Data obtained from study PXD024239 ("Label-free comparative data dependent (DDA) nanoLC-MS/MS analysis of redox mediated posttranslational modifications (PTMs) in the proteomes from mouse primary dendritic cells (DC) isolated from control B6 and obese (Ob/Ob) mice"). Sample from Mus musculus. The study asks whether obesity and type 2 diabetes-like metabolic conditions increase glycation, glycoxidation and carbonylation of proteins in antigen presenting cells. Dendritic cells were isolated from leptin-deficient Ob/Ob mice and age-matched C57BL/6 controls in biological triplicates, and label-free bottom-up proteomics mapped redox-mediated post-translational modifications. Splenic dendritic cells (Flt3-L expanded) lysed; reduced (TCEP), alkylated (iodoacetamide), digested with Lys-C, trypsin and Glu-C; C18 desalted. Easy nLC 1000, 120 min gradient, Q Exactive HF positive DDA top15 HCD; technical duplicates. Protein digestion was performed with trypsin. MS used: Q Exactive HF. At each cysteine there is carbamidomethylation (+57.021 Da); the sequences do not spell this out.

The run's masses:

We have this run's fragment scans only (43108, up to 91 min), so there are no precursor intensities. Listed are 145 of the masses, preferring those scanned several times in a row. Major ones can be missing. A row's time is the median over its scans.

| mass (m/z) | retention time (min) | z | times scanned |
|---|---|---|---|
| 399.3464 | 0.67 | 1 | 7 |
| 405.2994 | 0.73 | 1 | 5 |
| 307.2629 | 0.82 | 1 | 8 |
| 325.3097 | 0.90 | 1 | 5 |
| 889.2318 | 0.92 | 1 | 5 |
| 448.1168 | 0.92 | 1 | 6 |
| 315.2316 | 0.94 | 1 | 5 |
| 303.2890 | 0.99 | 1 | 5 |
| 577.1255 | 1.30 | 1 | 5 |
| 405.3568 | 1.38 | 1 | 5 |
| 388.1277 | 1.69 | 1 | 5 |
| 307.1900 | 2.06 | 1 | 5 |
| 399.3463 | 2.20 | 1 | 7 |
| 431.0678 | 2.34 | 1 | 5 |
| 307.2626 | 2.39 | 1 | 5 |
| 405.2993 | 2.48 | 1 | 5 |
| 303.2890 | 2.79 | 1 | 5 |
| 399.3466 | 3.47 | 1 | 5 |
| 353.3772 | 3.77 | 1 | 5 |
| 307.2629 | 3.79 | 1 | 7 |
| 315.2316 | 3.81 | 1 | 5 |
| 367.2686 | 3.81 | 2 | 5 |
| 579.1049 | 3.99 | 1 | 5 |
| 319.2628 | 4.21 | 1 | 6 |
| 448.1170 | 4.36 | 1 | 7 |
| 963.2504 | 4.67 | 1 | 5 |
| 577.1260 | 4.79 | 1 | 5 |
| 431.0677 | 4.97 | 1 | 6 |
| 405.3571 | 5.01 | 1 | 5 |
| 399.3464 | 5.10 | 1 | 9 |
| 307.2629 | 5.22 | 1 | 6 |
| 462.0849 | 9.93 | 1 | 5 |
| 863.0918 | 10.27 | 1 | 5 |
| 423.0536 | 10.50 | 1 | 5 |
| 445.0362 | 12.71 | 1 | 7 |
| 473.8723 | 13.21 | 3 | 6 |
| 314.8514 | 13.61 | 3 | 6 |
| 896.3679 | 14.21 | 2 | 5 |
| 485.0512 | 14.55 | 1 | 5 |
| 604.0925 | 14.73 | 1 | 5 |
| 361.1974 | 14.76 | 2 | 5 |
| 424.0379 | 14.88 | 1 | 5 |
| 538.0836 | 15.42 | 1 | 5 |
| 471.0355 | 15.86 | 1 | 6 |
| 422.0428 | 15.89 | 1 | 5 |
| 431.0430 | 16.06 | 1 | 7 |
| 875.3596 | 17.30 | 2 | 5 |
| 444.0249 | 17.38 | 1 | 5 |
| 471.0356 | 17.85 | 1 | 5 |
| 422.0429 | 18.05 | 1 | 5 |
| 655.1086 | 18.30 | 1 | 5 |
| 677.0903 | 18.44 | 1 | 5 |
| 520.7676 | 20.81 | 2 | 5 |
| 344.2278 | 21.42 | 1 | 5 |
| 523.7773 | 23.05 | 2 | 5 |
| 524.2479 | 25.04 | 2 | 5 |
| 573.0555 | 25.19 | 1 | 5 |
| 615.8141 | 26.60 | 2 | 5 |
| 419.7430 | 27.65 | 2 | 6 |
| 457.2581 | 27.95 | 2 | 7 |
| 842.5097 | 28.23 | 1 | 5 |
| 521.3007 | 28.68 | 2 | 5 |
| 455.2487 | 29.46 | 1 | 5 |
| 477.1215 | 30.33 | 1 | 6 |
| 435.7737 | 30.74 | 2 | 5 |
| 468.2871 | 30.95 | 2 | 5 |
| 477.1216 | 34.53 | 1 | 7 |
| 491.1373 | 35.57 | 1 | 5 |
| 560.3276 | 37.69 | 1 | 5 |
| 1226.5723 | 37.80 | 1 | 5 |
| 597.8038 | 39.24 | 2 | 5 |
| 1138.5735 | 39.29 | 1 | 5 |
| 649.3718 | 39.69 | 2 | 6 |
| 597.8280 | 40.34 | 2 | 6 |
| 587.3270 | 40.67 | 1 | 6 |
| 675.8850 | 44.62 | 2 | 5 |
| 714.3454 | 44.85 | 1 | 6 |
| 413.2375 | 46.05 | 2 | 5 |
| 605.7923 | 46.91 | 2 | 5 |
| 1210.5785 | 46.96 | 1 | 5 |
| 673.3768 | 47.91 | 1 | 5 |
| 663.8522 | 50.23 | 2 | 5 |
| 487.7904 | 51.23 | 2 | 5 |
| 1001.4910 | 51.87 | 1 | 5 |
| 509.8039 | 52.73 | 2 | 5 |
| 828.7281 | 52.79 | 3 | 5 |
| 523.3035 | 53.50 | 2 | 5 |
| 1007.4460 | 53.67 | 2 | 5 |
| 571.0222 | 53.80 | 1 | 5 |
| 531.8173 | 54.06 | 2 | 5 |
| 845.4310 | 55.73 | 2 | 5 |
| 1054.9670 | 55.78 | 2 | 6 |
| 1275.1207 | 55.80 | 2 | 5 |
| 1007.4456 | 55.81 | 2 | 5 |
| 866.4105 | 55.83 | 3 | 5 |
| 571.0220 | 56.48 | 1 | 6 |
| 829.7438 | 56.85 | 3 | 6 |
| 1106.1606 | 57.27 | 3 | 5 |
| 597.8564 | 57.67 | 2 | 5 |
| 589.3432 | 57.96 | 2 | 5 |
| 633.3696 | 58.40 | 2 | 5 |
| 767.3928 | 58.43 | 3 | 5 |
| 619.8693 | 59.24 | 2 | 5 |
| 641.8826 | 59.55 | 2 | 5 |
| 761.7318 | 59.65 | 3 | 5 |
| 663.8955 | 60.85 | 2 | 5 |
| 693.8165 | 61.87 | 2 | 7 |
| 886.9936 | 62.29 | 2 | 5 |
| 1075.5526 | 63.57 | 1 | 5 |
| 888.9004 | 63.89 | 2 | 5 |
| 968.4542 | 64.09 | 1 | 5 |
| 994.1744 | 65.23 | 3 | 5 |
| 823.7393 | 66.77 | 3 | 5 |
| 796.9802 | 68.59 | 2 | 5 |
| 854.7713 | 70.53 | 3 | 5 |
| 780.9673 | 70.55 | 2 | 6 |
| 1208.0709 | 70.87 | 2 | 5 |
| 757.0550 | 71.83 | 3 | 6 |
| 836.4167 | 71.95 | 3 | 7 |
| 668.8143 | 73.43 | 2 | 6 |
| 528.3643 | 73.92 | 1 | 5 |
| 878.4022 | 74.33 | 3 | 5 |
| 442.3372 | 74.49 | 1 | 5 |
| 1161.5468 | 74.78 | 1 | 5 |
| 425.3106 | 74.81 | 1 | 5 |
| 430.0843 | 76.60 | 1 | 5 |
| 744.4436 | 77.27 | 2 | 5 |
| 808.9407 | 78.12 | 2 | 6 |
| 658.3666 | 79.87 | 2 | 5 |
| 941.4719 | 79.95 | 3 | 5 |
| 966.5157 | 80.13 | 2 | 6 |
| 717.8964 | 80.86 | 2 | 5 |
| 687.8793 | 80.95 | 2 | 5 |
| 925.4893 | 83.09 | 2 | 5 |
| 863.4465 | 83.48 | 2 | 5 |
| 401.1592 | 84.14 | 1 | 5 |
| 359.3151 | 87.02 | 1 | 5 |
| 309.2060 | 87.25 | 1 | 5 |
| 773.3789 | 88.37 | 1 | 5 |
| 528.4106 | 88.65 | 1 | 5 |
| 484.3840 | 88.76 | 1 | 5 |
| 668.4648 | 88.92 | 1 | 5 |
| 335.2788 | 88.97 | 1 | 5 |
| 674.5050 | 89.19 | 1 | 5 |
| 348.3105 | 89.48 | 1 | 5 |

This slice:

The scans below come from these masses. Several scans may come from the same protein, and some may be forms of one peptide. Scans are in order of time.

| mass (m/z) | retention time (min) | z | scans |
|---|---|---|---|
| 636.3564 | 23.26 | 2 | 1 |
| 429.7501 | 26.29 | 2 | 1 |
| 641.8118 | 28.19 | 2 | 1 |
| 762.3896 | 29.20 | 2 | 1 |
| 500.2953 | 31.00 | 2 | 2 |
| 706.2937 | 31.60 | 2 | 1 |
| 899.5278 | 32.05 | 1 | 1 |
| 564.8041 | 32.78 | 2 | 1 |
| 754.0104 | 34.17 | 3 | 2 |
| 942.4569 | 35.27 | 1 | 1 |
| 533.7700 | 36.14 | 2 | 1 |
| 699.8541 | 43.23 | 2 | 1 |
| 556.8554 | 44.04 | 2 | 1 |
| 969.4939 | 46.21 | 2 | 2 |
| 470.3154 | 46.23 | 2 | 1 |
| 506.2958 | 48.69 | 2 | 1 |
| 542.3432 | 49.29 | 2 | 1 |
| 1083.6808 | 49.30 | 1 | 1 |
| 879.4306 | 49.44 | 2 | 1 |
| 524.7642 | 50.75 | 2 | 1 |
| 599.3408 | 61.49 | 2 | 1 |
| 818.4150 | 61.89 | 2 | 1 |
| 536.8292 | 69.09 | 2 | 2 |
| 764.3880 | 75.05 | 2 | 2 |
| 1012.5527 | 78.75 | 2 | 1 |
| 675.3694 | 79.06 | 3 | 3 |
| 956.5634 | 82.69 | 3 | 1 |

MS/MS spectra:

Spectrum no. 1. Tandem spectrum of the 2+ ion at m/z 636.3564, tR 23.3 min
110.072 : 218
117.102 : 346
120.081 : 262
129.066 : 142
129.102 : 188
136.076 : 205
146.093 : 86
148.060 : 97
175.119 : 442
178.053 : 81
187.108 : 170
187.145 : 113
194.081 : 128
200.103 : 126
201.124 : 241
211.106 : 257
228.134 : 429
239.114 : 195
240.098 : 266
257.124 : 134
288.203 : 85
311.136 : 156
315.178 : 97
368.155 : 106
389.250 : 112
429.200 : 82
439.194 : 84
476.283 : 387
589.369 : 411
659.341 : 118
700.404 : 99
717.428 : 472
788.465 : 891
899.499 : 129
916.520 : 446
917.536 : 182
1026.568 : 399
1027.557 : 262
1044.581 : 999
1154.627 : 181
Leading candidate: VQQQAQLSTIR
Chance of being right: 99%
Could also be: n/a
Assigned peaks:
- y1+, 175.119
- y2+, 288.203
- y3+, 389.250
- y4+, 476.283
- y5+, 589.369
- y6+, 717.428
- y7+, 788.465
- y8+, 916.520
- y9+, 1044.581
- b2+, 228.134
- y6-NH3+, 700.404
- y8-NH3+, 899.499
- y9-H2O+, 1026.568
- y9-NH3+, 1027.557
- y10-H2O+, 1154.627
- b2-NH3+, 211.106
- int QA, 200.103
- int LS, 201.124
- int QQ, 257.124

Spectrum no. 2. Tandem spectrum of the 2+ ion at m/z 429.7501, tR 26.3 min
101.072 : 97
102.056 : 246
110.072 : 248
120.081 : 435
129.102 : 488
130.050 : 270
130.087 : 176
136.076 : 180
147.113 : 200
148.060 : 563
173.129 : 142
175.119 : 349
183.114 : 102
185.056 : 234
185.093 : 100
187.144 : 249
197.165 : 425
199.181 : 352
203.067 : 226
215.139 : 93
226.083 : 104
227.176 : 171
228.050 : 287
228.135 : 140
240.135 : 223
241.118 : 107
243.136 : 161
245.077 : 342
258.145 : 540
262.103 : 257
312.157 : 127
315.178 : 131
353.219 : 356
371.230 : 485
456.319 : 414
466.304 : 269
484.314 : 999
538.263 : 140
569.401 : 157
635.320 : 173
Leading candidate: KELIINE
Chance of being right: 99%
Could also be: n/a
Assigned peaks:
- y1+, 148.060
- y2+, 262.103
- b2+, 258.145
- b3+, 371.230
- b4+, 484.314
- y1-H2O+, 130.050
- y2-NH3+, 245.077
- b2-H2O+, 240.135
- b2-NH3+, 241.118
- b3-H2O+, 353.219
- b4-H2O+, 466.304
- a4+, 456.319
- int LI-CO, 199.181
- int EL-CO, 215.139
- int LI, 227.176
- int IN, 228.135
- int EL, 243.136
- Imm-E, 102.056

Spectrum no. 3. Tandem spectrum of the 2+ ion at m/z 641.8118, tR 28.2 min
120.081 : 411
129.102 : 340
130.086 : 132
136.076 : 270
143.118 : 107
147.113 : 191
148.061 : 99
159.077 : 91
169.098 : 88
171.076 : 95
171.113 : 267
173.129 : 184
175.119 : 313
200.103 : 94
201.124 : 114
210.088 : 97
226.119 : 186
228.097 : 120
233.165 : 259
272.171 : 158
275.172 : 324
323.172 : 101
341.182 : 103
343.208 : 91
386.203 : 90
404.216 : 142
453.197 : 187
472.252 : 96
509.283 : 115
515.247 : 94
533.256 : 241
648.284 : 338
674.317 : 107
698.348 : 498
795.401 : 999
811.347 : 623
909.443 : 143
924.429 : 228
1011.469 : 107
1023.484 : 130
Leading candidate: IGTSLYDEEGAK
Chance of being right: 99%
Could also be: n/a
Assigned peaks:
- y1+, 147.113
- y3+, 275.172
- y4+, 404.216
- y5+, 533.256
- y6+, 648.284
- y7+, 811.347
- y8+, 924.429
- y9+, 1011.469
- b2+, 171.113
- y1-H2O+, 129.102
- y1-NH3+, 130.086
- y2-NH3+, 201.124
- y4-H2O+, 386.203
- y5-H2O+, 515.247
- b4-H2O+, 341.182
- a2+, 143.118
- int GT, 159.077
- Imm-Y, 136.076

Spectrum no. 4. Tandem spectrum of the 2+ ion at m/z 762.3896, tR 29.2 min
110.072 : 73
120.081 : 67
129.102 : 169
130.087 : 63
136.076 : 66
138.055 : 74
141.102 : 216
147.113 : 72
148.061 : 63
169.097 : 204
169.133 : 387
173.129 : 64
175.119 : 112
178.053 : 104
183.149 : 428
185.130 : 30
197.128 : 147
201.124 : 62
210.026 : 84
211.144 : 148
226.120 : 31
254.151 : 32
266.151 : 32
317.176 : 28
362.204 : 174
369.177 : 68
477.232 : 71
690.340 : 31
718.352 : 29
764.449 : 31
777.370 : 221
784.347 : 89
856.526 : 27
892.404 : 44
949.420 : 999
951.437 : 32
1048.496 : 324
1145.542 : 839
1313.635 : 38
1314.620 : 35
Leading candidate: PIPAPVGDSNVDSGAK
Chance of being right: 99%
Could also be: n/a
Assigned peaks:
- y1+, 147.113
- y4+, 362.204
- y5+, 477.232
- y7+, 690.340
- y8+, 777.370
- y9+, 892.404
- y10+, 949.420
- y11+, 1048.496
- y12+, 1145.542
- y14+, 1313.635
- b2+, 211.144
- y1-H2O+, 129.102
- y1-NH3+, 130.087
- y2-NH3+, 201.124
- a2+, 183.149
- int PA-CO, 141.102
- int PA, 169.097
- int PV-CO, 169.133
- int PV, 197.128
- int PVG, 254.151
- int PAP, 266.151
- int PVGD, 369.177

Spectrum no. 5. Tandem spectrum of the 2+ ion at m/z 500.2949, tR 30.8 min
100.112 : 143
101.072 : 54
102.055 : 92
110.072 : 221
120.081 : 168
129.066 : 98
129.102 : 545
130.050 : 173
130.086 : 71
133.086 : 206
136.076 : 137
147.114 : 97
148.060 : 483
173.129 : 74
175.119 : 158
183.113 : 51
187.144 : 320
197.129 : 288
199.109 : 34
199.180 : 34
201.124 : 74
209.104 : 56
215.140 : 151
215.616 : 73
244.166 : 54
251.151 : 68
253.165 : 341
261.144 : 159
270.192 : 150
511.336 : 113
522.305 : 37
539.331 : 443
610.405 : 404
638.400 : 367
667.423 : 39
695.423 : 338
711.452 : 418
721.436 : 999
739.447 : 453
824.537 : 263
Leading candidate: IRPTAVTLE
Chance of being right: 99%
Could also be: n/a
Assigned peaks:
- y1+, 148.060
- y2+, 261.144
- b2+, 270.192
- b5+, 539.331
- b6+, 638.400
- b7+, 739.447
- y1-H2O+, 130.050
- b2-NH3+, 253.165
- b5-NH3+, 522.305
- b7-H2O+, 721.436
- a5+, 511.336
- a6+, 610.405
- a7+, 711.452
- int VT-CO, 173.129
- int VT-H2O, 183.113
- int TL-CO, 187.144
- int TL-H2O, 197.129
- int PT, 199.109
- int VT, 201.124
- int TL, 215.140
- Imm-E, 102.055

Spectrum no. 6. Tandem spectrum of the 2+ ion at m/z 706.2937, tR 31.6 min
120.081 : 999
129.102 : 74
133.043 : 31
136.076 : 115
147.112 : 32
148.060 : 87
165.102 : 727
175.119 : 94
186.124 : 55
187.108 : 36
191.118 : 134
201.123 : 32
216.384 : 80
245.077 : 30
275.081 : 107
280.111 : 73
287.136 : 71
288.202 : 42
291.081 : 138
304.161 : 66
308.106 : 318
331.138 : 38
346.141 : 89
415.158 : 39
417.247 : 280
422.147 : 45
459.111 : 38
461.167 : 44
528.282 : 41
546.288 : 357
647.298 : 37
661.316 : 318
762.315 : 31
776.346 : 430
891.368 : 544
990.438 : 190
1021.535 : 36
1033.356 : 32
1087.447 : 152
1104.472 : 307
Leading candidate: FCNVDDDELRE
Chance of being right: 99%
Could also be: n/a
Assigned peaks:
- y1+, 148.060
- y2+, 304.161
- y3+, 417.247
- y4+, 546.288
- y5+, 661.316
- y6+, 776.346
- y7+, 891.368
- y8+, 990.438
- y9+, 1104.472
- b2+, 308.106
- b3+, 422.147
- y2-NH3+, 287.136
- y4-H2O+, 528.282
- y9-NH3+, 1087.447
- a2+, 280.111
- int DE, 245.077
- int CN, 275.081
- Imm-F, 120.081
- Imm-C(cam), 133.043

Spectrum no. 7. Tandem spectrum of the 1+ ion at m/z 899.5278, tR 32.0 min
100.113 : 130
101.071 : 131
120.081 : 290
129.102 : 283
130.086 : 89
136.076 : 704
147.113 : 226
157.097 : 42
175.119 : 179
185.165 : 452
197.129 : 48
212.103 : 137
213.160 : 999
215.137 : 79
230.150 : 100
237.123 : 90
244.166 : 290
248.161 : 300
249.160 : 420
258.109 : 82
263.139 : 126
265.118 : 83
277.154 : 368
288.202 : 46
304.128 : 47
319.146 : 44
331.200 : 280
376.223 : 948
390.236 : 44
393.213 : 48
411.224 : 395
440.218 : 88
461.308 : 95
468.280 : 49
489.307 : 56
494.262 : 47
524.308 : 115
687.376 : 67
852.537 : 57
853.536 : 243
Leading candidate: IVYLYTK
Chance of being right: 99%
Could also be: n/a
Assigned peaks:
- y1+, 147.113
- y2+, 248.161
- y3+, 411.224
- y4+, 524.308
- y5+, 687.376
- b2+, 213.160
- b3+, 376.223
- b4+, 489.307
- y1-H2O+, 129.102
- y2-H2O+, 230.150
- y3-H2O+, 393.213
- a2+, 185.165
- int YT-CO, 237.123
- int YL-CO, 249.160
- int VY, 263.139
- int YT, 265.118
- int YL, 277.154
- int YLY, 440.218
- Imm-Y, 136.076

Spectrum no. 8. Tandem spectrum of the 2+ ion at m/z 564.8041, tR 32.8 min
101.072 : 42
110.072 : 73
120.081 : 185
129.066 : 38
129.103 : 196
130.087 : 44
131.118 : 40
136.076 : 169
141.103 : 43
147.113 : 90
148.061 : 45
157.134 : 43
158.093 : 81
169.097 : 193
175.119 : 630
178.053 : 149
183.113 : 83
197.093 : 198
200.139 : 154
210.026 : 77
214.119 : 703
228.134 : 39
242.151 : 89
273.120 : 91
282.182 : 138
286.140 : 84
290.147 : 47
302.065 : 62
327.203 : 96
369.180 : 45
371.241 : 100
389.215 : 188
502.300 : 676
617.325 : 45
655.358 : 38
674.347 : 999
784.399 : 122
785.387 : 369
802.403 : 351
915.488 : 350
Leading candidate: VNLQGDIVDR
Chance of being right: 99%
Could also be: n/a
Assigned peaks:
- y1+, 175.119
- y2+, 290.147
- y3+, 389.215
- y4+, 502.300
- y5+, 617.325
- y6+, 674.347
- y7+, 802.403
- y8+, 915.488
- b2+, 214.119
- b3+, 327.203
- y1-NH3+, 158.093
- y2-NH3+, 273.120
- y7-H2O+, 784.399
- y7-NH3+, 785.387
- b2-NH3+, 197.093
- int NL-CO, 200.139
- int NL, 228.134
- int LQ, 242.151
- int GDI, 286.140
- Imm-Q, 101.072

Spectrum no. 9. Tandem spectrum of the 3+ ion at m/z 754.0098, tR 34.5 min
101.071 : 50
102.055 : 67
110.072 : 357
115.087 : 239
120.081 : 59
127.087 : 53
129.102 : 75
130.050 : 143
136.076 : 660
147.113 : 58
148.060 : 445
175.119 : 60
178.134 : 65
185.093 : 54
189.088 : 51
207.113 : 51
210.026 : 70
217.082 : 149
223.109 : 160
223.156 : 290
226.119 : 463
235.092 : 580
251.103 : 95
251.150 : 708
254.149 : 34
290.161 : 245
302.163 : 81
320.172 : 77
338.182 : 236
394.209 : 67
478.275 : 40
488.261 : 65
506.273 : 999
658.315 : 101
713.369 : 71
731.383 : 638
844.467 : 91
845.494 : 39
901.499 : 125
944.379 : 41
Leading candidate: HLSPAPQLGPSSDSHTSYYSE
Chance of being right: 90%
Could also be: n/a
Assigned peaks:
- y1+, 148.060
- y2+, 235.092
- b2+, 251.150
- b3+, 338.182
- b5+, 506.273
- b6++, 302.163
- b7+, 731.383
- b8+, 844.467
- y1-H2O+, 130.050
- y2-H2O+, 217.082
- b3-H2O+, 320.172
- b5-H2O+, 488.261
- b7-H2O+, 713.369
- a2+, 223.156
- a5+, 478.275
- int SP, 185.093
- int TS, 189.088
- int SY-CO, 223.109
- int PQ, 226.119
- int SY, 251.103
- int PAPQ, 394.209
- Imm-Q, 101.071
- Imm-E, 102.055
- Imm-H, 110.072
- Imm-Y, 136.076

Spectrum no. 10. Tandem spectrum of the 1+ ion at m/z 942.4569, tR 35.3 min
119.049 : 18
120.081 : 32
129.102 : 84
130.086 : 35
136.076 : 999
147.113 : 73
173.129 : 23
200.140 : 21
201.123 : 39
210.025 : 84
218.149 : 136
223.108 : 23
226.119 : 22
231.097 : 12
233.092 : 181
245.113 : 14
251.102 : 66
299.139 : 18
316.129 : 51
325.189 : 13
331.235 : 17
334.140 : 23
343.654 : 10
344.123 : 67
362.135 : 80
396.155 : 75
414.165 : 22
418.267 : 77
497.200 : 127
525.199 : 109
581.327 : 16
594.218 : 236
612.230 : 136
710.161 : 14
Leading candidate: [Gln->pyro-Glu]-QSYYSIAK
Chance of being right: 99%
Could also be: n/a
Assigned peaks:
- y1+, 147.113
- y2+, 218.149
- y3+, 331.235
- y4+, 418.267
- y5+, 581.327
- b3+, 362.135
- b4+, 525.199
- b5+, 612.230
- y1-H2O+, 129.102
- y2-H2O+, 200.140
- b5-H2O+, 594.218
- a3+, 334.140
- int SI-CO, 173.129
- int SI, 201.123
- int SY-CO, 223.108
- int SY-H2O, 233.092
- int SY, 251.102
- int SYY-H2O, 396.155
- int SYY, 414.165
- Imm-Y, 136.076

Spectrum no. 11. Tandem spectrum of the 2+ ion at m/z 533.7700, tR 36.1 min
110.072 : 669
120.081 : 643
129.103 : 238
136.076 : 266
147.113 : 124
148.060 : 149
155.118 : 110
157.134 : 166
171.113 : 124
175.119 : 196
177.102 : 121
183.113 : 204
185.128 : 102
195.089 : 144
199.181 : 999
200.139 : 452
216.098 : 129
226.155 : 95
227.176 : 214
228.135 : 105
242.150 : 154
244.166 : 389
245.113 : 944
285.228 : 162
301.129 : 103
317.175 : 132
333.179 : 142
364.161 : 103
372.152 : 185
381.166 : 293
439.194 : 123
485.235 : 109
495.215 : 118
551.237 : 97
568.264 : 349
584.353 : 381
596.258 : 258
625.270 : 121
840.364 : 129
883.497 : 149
Leading candidate: ILTNWGHPE
Chance of being right: 99%
Could also be: n/a
Assigned peaks:
- y1+, 148.060
- y2+, 245.113
- y4+, 439.194
- y5+, 625.270
- y7+, 840.364
- b2+, 227.176
- y3-H2O+, 364.161
- a2+, 199.181
- int WGH, 381.166
- Imm-H, 110.072

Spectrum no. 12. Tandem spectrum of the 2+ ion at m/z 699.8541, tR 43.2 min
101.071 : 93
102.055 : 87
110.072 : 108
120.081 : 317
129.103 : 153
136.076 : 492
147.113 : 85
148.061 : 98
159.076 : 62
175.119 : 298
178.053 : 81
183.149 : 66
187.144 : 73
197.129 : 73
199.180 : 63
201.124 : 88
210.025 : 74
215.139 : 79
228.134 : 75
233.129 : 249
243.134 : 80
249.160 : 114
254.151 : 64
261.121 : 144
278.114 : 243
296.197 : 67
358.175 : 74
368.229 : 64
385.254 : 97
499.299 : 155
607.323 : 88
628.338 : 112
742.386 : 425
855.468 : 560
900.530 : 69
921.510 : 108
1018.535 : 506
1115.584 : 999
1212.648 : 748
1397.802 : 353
Leading candidate: GEPPYLNENPLR
Chance of being right: 99%
Could also be: n/a
Assigned peaks:
- y1+, 175.119
- y3+, 385.254
- y4+, 499.299
- y5+, 628.338
- y6+, 742.386
- y7+, 855.468
- y8+, 1018.535
- y9+, 1115.584
- y10+, 1212.648
- y3-NH3+, 368.229
- a2+, 159.076
- int LN, 228.134
- int PY-CO, 233.129
- int PY, 261.121
- int PPY, 358.175
- Imm-E, 102.055
- Imm-Y, 136.076

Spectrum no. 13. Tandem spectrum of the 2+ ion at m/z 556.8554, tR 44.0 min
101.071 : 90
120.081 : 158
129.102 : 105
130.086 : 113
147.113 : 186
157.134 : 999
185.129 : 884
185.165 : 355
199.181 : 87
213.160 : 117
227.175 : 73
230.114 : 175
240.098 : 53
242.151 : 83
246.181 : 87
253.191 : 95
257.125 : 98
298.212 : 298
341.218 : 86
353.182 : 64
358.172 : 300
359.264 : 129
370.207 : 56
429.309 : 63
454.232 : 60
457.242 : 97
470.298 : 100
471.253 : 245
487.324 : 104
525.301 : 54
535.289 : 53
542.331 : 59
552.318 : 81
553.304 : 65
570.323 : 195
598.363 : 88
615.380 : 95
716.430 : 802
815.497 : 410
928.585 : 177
Leading candidate: ALLVTQQLVK
Chance of being right: 99%
Could also be: n/a
Assigned peaks:
- y1+, 147.113
- y2+, 246.181
- y3+, 359.264
- y4+, 487.324
- y5+, 615.380
- y6+, 716.430
- y7+, 815.497
- y8+, 928.585
- b2+, 185.129
- b3+, 298.212
- y1-H2O+, 129.102
- y1-NH3+, 130.086
- y4-NH3+, 470.298
- a2+, 157.134
- int LV-CO, 185.165
- int LL-CO, 199.181
- int LV, 213.160
- int LL, 227.175
- int TQ, 230.114
- int QL, 242.151
- int QQ, 257.125
- int QLV, 341.218
- int TQQ, 358.172
- int QQL, 370.207
- int VTQQ, 457.242
- int TQQL, 471.253
- Imm-Q, 101.071

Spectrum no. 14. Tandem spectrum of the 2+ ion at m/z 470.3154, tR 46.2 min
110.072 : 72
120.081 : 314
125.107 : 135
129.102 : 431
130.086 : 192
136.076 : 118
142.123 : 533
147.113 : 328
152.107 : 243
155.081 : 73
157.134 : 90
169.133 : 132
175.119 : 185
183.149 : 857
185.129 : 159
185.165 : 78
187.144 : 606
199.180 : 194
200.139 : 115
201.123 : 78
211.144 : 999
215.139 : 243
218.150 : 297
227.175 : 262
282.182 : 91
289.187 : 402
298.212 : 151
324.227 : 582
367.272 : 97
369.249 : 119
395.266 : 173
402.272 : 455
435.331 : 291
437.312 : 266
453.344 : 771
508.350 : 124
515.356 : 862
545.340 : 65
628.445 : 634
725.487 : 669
Leading candidate: LTPLILAAK
Chance of being right: 50%
Could also be: LTPLIIAAK (prob. 50%)
These differ only by I and L, which have the same mass.
Assigned peaks (top candidate):
- y1+, 147.113
- y2+, 218.150
- y3+, 289.187
- y4+, 402.272
- y5+, 515.356
- y6+, 628.445
- y7+, 725.487
- b2+, 215.139
- y1-H2O+, 129.102
- y1-NH3+, 130.086
- y2-H2O+, 200.139
- y2-NH3+, 201.123
- a2+, 187.144
- int ILA, 298.212
- int PLI, 324.227
- int ILAA, 369.249
- int PLIL, 437.312
- int PLILA, 508.350

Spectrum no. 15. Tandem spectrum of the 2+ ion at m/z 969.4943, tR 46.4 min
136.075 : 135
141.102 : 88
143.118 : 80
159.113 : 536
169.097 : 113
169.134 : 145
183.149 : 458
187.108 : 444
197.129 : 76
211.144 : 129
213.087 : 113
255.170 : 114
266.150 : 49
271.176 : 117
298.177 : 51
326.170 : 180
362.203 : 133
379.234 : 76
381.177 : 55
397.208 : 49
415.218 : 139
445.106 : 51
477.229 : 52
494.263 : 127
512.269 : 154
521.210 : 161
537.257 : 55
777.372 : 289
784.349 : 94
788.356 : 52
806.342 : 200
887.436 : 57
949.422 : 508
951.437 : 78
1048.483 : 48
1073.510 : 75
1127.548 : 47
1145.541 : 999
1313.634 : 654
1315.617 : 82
Compared with scan 4, the neutral mass is about 414.21 Da heavier. The peaks in common include scan 4's y4+, y5+, y8+, y10+, y11+, y12+ and y14+.
Leading candidate: SVIDPIPAPVGDSNVDSGAK
Chance of being right: 99%
Could also be: n/a
Assigned peaks:
- y4+, 362.203
- y5+, 477.229
- y8+, 777.372
- y10+, 949.422
- y11+, 1048.483
- y12+, 1145.541
- y14+, 1313.634
- b2+, 187.108
- b4+, 415.218
- b5+, 512.269
- b2-H2O+, 169.097
- b4-H2O+, 397.208
- b5-H2O+, 494.263
- a2+, 159.113
- int PV-CO, 169.134
- int PI-CO, 183.149
- int PV, 197.129
- int PI, 211.144
- int DP, 213.087
- int PAP, 266.150
- int IDP, 326.170
- int PIPA, 379.234

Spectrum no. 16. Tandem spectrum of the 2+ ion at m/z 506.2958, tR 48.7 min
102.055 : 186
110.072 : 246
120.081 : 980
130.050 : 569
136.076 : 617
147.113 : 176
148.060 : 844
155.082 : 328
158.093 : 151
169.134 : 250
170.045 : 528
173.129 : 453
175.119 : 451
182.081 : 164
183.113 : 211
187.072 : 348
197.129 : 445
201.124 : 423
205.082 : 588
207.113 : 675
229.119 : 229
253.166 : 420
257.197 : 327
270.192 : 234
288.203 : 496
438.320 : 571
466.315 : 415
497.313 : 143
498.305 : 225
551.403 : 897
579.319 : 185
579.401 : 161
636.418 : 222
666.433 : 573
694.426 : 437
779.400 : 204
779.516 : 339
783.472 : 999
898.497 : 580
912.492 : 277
Leading candidate: IDLRPVLGE
Chance of being right: 99%
Could also be: n/a
Assigned peaks:
- y1+, 148.060
- y2+, 205.082
- y7+, 783.472
- y8+, 898.497
- b2+, 229.119
- b4+, 498.305
- b6+, 694.426
- y1-H2O+, 130.050
- y2-H2O+, 187.072
- a2+, 201.124
- a6+, 666.433
- int LRPV, 466.315
- Imm-E, 102.055

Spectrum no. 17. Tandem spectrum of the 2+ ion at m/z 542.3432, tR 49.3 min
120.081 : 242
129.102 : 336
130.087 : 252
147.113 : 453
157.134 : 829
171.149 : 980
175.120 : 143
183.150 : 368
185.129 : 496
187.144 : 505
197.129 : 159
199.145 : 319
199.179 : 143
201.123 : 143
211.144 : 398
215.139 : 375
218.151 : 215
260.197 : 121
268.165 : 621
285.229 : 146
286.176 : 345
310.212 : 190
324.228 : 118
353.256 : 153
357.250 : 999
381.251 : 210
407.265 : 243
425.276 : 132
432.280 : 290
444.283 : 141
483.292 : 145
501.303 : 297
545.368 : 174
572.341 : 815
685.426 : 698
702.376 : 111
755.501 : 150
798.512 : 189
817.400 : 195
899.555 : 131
Leading candidate: ALTLIAGSPLK
Chance of being right: 99%
Could also be: n/a
Assigned peaks:
- y1+, 147.113
- y2+, 260.197
- y3+, 357.250
- y4+, 444.283
- y5+, 501.303
- y6+, 572.341
- y7+, 685.426
- y8+, 798.512
- y9+, 899.555
- b2+, 185.129
- b3+, 286.176
- y1-H2O+, 129.102
- y1-NH3+, 130.087
- y5-H2O+, 483.292
- b3-H2O+, 268.165
- b4-H2O+, 381.251
- a2+, 157.134
- int PL-CO, 183.150
- int LT-CO, 187.144
- int LT-H2O, 197.129
- int PL, 211.144
- int LT, 215.139

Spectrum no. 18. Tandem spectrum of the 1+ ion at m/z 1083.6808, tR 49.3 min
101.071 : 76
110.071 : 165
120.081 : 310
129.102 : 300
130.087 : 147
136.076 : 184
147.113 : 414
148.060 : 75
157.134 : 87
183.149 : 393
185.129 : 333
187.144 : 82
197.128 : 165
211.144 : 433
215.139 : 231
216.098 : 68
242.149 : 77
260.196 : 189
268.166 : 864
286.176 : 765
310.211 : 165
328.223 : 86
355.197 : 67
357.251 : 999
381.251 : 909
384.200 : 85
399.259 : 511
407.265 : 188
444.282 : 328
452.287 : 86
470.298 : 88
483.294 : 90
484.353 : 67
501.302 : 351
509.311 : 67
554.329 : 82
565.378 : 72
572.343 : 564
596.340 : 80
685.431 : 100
The same neutral mass as scan 17, at another charge and at about the same time. Shared peaks include scan 17's b3+, y1+, y2+, y3+, y4+, y5+, y6+ and y7+.
Leading candidate: ALTLIAGSPLK
Chance of being right: 99%
Could also be: n/a
Assigned peaks:
- y1+, 147.113
- y2+, 260.196
- y3+, 357.251
- y4+, 444.282
- y5+, 501.302
- y6+, 572.343
- y7+, 685.431
- b2+, 185.129
- b3+, 286.176
- b4+, 399.259
- y1-H2O+, 129.102
- y5-H2O+, 483.294
- y6-H2O+, 554.329
- b6-H2O+, 565.378
- a2+, 157.134
- int PL-CO, 183.149
- int LT-CO, 187.144
- int LT-H2O, 197.128
- int PL, 211.144
- int LT, 215.139
- int AGS, 216.098
- int IAG, 242.149
- int LTL-H2O, 310.211
- int LTL, 328.223
- int GSPL, 355.197

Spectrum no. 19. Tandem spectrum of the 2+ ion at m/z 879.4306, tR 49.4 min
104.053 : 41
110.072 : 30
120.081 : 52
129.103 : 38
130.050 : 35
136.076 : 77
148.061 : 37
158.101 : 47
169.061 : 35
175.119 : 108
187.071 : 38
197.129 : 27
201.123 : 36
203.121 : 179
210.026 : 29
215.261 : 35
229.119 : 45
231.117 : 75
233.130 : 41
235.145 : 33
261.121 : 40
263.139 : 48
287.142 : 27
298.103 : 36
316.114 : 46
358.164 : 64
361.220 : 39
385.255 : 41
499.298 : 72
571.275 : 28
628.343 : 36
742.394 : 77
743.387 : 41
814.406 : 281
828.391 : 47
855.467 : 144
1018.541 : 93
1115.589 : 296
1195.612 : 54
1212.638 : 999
Against scan 12, this peptide measures about 359.15 Da heavier. Shared peaks include that scan's y3+, y4+, y5+, y6+, y7+, y8+, y9+ and y10+.
Leading candidate: MVEGEPPYLNENPLR
Chance of being right: 99%
Could also be: n/a
Assigned peaks:
- y1+, 175.119
- y3+, 385.255
- y4+, 499.298
- y5+, 628.343
- y6+, 742.394
- y7+, 855.467
- y8+, 1018.541
- y9+, 1115.589
- y10+, 1212.638
- b2+, 231.117
- y10-NH3+, 1195.612
- a2+, 203.121
- int EG-H2O, 169.061
- int EG, 187.071
- int VE-CO, 201.123
- int VE, 229.119
- int EGE-H2O, 298.103
- int EGE, 316.114
- Imm-M, 104.053
- Imm-Y, 136.076

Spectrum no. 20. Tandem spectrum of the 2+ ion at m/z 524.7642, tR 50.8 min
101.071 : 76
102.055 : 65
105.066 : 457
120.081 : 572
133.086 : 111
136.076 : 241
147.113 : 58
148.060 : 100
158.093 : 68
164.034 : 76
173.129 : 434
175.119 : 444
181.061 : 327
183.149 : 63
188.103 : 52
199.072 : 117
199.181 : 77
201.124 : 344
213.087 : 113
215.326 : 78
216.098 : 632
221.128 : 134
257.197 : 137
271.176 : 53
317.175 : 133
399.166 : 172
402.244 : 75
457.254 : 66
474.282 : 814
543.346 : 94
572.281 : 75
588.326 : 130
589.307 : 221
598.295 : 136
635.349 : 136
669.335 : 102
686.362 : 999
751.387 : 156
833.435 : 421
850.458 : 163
Leading candidate: SQFPDWIR
Chance of being right: 99%
Could also be: n/a
Assigned peaks:
- y1+, 175.119
- y3+, 474.282
- y4+, 589.307
- y5+, 686.362
- y6+, 833.435
- b2+, 216.098
- y1-NH3+, 158.093
- y2-NH3+, 271.176
- y3-NH3+, 457.254
- y4-NH3+, 572.281
- y5-NH3+, 669.335
- b2-NH3+, 199.072
- a2+, 188.103
- int PD, 213.087
- int PDW, 399.166
- Imm-Q, 101.071
- Imm-F, 120.081

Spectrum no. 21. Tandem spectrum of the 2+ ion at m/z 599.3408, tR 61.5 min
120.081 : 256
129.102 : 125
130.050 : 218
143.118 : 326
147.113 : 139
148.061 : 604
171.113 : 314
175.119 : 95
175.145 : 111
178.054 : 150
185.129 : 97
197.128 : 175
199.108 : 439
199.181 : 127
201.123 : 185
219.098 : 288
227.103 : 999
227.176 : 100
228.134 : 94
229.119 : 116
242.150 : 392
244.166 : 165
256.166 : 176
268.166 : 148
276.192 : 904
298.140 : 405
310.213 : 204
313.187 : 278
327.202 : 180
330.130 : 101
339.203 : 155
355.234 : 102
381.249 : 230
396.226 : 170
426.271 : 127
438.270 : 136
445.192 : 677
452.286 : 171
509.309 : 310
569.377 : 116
Leading candidate: AVAALLTIPEAE
Chance of being right: 99%
Could also be: n/a
Assigned peaks:
- y1+, 148.061
- y2+, 219.098
- y4+, 445.192
- b2+, 171.113
- b3+, 242.150
- b4+, 313.187
- b5+, 426.271
- y1-H2O+, 130.050
- y3-H2O+, 330.130
- a2+, 143.118
- int AAL, 256.166
- int PEA, 298.140
- int VAAL, 355.234

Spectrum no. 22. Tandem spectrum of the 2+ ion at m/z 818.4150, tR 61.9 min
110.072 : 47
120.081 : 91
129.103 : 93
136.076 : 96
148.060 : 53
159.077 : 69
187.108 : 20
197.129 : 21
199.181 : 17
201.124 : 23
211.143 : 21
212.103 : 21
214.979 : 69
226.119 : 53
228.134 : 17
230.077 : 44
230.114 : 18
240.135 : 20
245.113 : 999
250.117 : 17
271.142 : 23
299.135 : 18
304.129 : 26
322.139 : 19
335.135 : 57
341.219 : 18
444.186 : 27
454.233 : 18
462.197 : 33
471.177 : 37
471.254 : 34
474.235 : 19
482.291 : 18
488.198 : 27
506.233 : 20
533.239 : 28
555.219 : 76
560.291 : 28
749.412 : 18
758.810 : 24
Leading candidate: SAASYALGSISVGNLPE
Chance of being right: 55%
Could also be: n/a
Assigned peaks:
- y1+, 148.060
- y2+, 245.113
- b2+, 159.077
- b3+, 230.114
- y4-H2O+, 454.233
- b3-H2O+, 212.103
- b4-H2O+, 299.135
- b5-H2O+, 462.197
- b6-H2O+, 533.239
- int SV, 187.108
- int SI, 201.124
- int LP, 211.143
- int NL, 228.134
- int VGN, 271.142
- int ASY-H2O, 304.129
- int ASY, 322.139
- Imm-Y, 136.076

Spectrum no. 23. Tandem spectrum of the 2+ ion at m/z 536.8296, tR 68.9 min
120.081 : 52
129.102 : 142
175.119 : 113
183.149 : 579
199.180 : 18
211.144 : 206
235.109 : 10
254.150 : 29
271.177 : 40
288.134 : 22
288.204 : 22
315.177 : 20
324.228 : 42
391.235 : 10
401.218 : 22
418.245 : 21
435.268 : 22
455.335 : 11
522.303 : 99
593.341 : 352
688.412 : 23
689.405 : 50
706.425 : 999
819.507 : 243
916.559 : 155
Leading candidate: GVPILASFLR
Chance of being right: 99%
Could also be: n/a
Assigned peaks:
- y1+, 175.119
- y2+, 288.204
- y3+, 435.268
- y4+, 522.303
- y5+, 593.341
- y6+, 706.425
- y7+, 819.507
- y8+, 916.559
- b3+, 254.150
- y2-NH3+, 271.177
- y3-NH3+, 418.245
- y6-H2O+, 688.412
- y6-NH3+, 689.405
- a2+, 129.102
- int PI-CO, 183.149
- int PI, 211.144
- int SF, 235.109
- int PIL, 324.228
- Imm-F, 120.081

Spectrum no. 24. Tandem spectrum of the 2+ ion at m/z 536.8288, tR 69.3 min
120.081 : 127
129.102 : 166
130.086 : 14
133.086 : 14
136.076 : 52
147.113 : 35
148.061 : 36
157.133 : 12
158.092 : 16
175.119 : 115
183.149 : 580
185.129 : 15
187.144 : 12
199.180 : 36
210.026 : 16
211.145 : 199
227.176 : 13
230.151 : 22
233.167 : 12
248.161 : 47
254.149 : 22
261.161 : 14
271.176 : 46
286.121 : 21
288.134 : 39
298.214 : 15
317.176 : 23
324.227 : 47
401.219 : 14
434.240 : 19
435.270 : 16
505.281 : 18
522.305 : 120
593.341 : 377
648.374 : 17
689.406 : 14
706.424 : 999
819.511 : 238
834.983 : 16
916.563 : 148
The same precursor as scan 23 and at about the same time. The peaks in common include scan 23's b3+, y1+, y3+, y4+, y5+, y6+, y7+ and y8+.
Leading candidate: GVPILASFLR
Chance of being right: 99%
Could also be: n/a
Assigned peaks:
- y1+, 175.119
- y3+, 435.270
- y4+, 522.305
- y5+, 593.341
- y6+, 706.424
- y7+, 819.511
- y8+, 916.563
- b3+, 254.149
- y1-NH3+, 158.092
- y2-NH3+, 271.176
- y4-NH3+, 505.281
- y6-NH3+, 689.406
- a2+, 129.102
- int LA-CO, 157.133
- int PI-CO, 183.149
- int LA, 185.129
- int IL-CO, 199.180
- int PI, 211.145
- int IL, 227.176
- int FL-CO, 233.167
- int FL, 261.161
- int ILA, 298.214
- int PIL, 324.227
- Imm-F, 120.081

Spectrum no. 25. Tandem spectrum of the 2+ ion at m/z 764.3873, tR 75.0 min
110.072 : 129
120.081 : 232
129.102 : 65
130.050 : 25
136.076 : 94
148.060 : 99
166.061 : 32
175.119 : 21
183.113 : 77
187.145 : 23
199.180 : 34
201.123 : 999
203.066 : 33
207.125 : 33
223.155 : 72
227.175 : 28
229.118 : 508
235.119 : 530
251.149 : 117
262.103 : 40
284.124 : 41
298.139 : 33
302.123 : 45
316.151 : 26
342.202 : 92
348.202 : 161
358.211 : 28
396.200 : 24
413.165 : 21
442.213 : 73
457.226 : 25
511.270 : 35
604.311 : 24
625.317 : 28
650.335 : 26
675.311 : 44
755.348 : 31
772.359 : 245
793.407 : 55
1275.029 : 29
Leading candidate: DLLDSVLPHLYNE
Chance of being right: 99%
Could also be: n/a
Assigned peaks:
- y1+, 148.060
- y2+, 262.103
- y5+, 675.311
- y6+, 772.359
- y11++, 650.335
- b2+, 229.118
- b3+, 342.202
- b4+, 457.226
- y1-H2O+, 130.050
- b6-H2O+, 625.317
- a2+, 201.123
- int LL-CO, 199.180
- int DS, 203.066
- int PH-CO, 207.125
- int HL-CO, 223.155
- int LL, 227.175
- int PH, 235.119
- int HL, 251.149
- int LDS-H2O, 298.139
- int LDS, 316.151
- int LPH, 348.202
- int PHLY, 511.270
- Imm-H, 110.072
- Imm-Y, 136.076

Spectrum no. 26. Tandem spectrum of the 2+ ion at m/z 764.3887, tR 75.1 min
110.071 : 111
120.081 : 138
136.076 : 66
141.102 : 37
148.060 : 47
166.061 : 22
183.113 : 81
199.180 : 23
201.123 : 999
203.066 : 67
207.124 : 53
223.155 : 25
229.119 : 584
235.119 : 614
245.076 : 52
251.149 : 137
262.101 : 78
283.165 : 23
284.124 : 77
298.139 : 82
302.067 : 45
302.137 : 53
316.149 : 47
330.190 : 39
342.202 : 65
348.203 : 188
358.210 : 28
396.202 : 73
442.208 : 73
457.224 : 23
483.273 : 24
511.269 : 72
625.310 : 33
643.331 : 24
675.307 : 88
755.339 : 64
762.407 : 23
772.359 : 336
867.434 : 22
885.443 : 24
The same precursor as scan 25 and at about the same time. Recurring here: scan 25's b2+, b3+, b4+, y1+, y2+, y5+ and y6+.
Leading candidate: DLLDSVLPHLYNE
Chance of being right: 99%
Could also be: n/a
Assigned peaks:
- y1+, 148.060
- y2+, 262.101
- y5+, 675.307
- y6+, 772.359
- y7+, 885.443
- b2+, 229.119
- b3+, 342.202
- b4+, 457.224
- b6+, 643.331
- y2-NH3+, 245.076
- y6-NH3+, 755.339
- y7-H2O+, 867.434
- b6-H2O+, 625.310
- a2+, 201.123
- int DS, 203.066
- int PH-CO, 207.124
- int HL-CO, 223.155
- int PH, 235.119
- int HL, 251.149
- int LDS-H2O, 298.139
- int LDS, 316.149
- int LPH, 348.203
- Imm-H, 110.071
- Imm-Y, 136.076

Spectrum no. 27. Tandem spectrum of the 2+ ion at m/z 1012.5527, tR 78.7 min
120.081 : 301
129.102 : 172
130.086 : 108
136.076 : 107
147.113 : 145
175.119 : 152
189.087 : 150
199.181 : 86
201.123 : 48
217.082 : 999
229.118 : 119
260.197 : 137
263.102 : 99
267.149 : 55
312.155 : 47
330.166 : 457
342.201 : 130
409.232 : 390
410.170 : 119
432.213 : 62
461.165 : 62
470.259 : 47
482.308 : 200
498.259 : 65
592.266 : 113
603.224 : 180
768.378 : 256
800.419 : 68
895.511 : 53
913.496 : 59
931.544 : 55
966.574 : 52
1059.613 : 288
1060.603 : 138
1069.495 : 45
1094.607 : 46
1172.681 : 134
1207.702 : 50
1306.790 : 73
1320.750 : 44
Leading candidate: SEIIDFFLGASLKDEVLK
Chance of being right: 90%
Could also be: n/a
Assigned peaks:
- y1+, 147.113
- y2+, 260.197
- y8+, 931.544
- y10+, 1059.613
- y11+, 1172.681
- b2+, 217.082
- b3+, 330.166
- y1-H2O+, 129.102
- y1-NH3+, 130.086
- y16-H2O++, 895.511
- b3-H2O+, 312.155
- a2+, 189.087
- int SL, 201.123
- int ID, 229.118
- int DF, 263.102
- int IID, 342.201
- int DFF, 410.170
- Imm-F, 120.081

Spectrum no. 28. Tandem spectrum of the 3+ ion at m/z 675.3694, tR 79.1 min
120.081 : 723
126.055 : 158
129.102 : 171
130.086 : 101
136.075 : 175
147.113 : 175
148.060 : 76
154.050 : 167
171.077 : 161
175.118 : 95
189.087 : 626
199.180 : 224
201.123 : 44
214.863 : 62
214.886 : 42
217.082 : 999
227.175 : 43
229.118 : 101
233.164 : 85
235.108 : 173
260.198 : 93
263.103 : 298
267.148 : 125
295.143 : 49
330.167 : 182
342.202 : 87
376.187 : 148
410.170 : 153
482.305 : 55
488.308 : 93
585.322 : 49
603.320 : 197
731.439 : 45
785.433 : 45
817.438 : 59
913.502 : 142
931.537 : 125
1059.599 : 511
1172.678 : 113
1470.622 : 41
The same neutral mass as scan 27, in a different charge state and at about the same time. Recurring here: that scan's b2+, b3+, y1+, y2+, y8+, y10+ and y11+.
Leading candidate: SEIIDFFLGASLKDEVLK
Chance of being right: 99%
Could also be: n/a
Assigned peaks:
- y1+, 147.113
- y2+, 260.198
- y4+, 488.308
- y6+, 731.439
- y8+, 931.537
- y10+, 1059.599
- y11+, 1172.678
- b2+, 217.082
- b3+, 330.167
- y1-H2O+, 129.102
- y1-NH3+, 130.086
- y5-H2O+, 585.322
- a2+, 189.087
- int II-CO, 199.180
- int SL, 201.123
- int II, 227.175
- int ID, 229.118
- int DF-CO, 235.108
- int DF, 263.103
- int FF-CO, 267.148
- int FF, 295.143
- int IID, 342.202
- int IDF, 376.187
- int DFF, 410.170
- Imm-F, 120.081

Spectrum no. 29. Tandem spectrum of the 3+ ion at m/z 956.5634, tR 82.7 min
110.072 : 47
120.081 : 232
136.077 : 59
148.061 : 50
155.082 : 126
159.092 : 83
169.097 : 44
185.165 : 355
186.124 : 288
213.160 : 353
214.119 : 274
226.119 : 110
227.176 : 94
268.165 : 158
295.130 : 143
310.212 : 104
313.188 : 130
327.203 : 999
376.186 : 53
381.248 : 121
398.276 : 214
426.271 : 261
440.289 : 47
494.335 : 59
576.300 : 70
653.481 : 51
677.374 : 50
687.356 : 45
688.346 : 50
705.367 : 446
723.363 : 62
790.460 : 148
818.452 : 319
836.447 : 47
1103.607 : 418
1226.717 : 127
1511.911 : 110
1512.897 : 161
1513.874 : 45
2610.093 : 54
Leading candidate: LVNVLPGALTQHIPVLVPGIIFSLNDK
Chance of being right: 90%
Could also be: n/a
Assigned peaks:
- y3+, 376.186
- y5+, 576.300
- y6+, 723.363
- y7+, 836.447
- y10+, 1103.607
- y14+, 1511.911
- b2+, 213.160
- b3+, 327.203
- b4+, 426.271
- y6-H2O+, 705.367
- y7-H2O+, 818.452
- a2+, 185.165
- a4+, 398.276
- int PG, 155.082
- int VN-CO, 186.124
- int VN, 214.119
- int PGA, 226.119
- int II, 227.176
- int LPG, 268.165
- int VLP, 310.212
- int VNV, 313.188
- int PGII, 381.248
- Imm-H, 110.072
- Imm-F, 120.081

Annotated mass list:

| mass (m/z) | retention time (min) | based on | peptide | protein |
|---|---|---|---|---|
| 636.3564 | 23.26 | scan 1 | VQQQAQLSTIR | Eif3l |
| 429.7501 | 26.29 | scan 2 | KELIINE | Pak2 (or a close relative) |
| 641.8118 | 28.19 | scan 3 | IGTSLYDEEGAK | Pgk1 |
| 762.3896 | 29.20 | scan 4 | PIPAPVGDSNVDSGAK | Pak2 |
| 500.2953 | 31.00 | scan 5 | IRPTAVTLE | Sun2 |
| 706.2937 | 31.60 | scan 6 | FCNVDDDELRE | Cand1 |
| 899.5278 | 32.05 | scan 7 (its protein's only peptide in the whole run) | IVYLYTK | Rpl34 (rests on one peptide) |
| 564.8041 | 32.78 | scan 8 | VNLQGDIVDR | Add1 |
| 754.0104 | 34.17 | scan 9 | HLSPAPQLGPSSDSHTSYYSE | Sun2 |
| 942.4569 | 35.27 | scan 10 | [Gln->pyro-Glu]-QSYYSIAK | Cand1 |
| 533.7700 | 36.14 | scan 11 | ILTNWGHPE | Sun2 |
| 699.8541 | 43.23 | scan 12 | GEPPYLNENPLR | Pak2 (or a close relative) |
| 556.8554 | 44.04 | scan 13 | ALLVTQQLVK | Cand1 |
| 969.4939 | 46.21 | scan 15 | SVIDPIPAPVGDSNVDSGAK | Pak2 |
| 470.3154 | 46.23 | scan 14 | LTPLILAAK (I or L uncertain) | Pak2 (or a close relative) |
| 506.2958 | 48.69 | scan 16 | IDLRPVLGE | Cand1 |
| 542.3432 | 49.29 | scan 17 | ALTLIAGSPLK | Cand1 |
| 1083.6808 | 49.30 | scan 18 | ALTLIAGSPLK | Cand1 |
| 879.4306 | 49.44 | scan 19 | MVEGEPPYLNENPLR | Pak2 (or a close relative) |
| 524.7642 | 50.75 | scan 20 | SQFPDWIR | Sun2 |
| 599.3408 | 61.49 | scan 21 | AVAALLTIPEAE | Cand1 |
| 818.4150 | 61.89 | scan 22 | SAASYALGSISVGNLPE (uncertain) | Cand1, if the peptide is right |
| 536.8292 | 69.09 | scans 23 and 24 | GVPILASFLR | Cand1 |
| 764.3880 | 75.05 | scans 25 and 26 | DLLDSVLPHLYNE | Cand1 |
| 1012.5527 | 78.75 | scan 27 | SEIIDFFLGASLKDEVLK | Rps2 |
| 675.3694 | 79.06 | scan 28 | SEIIDFFLGASLKDEVLK | Rps2 |
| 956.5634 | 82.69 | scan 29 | LVNVLPGALTQHIPVLVPGIIFSLNDK | Cand1 |

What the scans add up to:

- Scans 2, 4, 12, 14, 15 and 19: 6 peptides of Serine/threonine-protein kinase PAK 2 (Pak2, Q8CIN4). These scans cover residues 197-216, 288-294, 436-450 and 509-517 of its 524 residues. 4 of the peptides could also come from a close relative.
- Scans 5, 9, 11 and 20: 4 peptides of SUN domain-containing protein 2 (Sun2, Q8BJS4). These scans cover residues 53-73, 469-476, 633-641 and 708-716 of its 731 residues.
- Scans 6, 10, 13, 16, 17, 18, 21, 23, 24, 25, 26 and 29: 9 peptides of Cullin-associated NEDD8-dissociated protein 1 (Cand1, Q6ZQ38). These scans cover residues 263-273, 461-487, 539-548, 631-660, 794-801, 1043-1055 and 1179-1190 of its 1230 residues. Scan 22 may belong here too.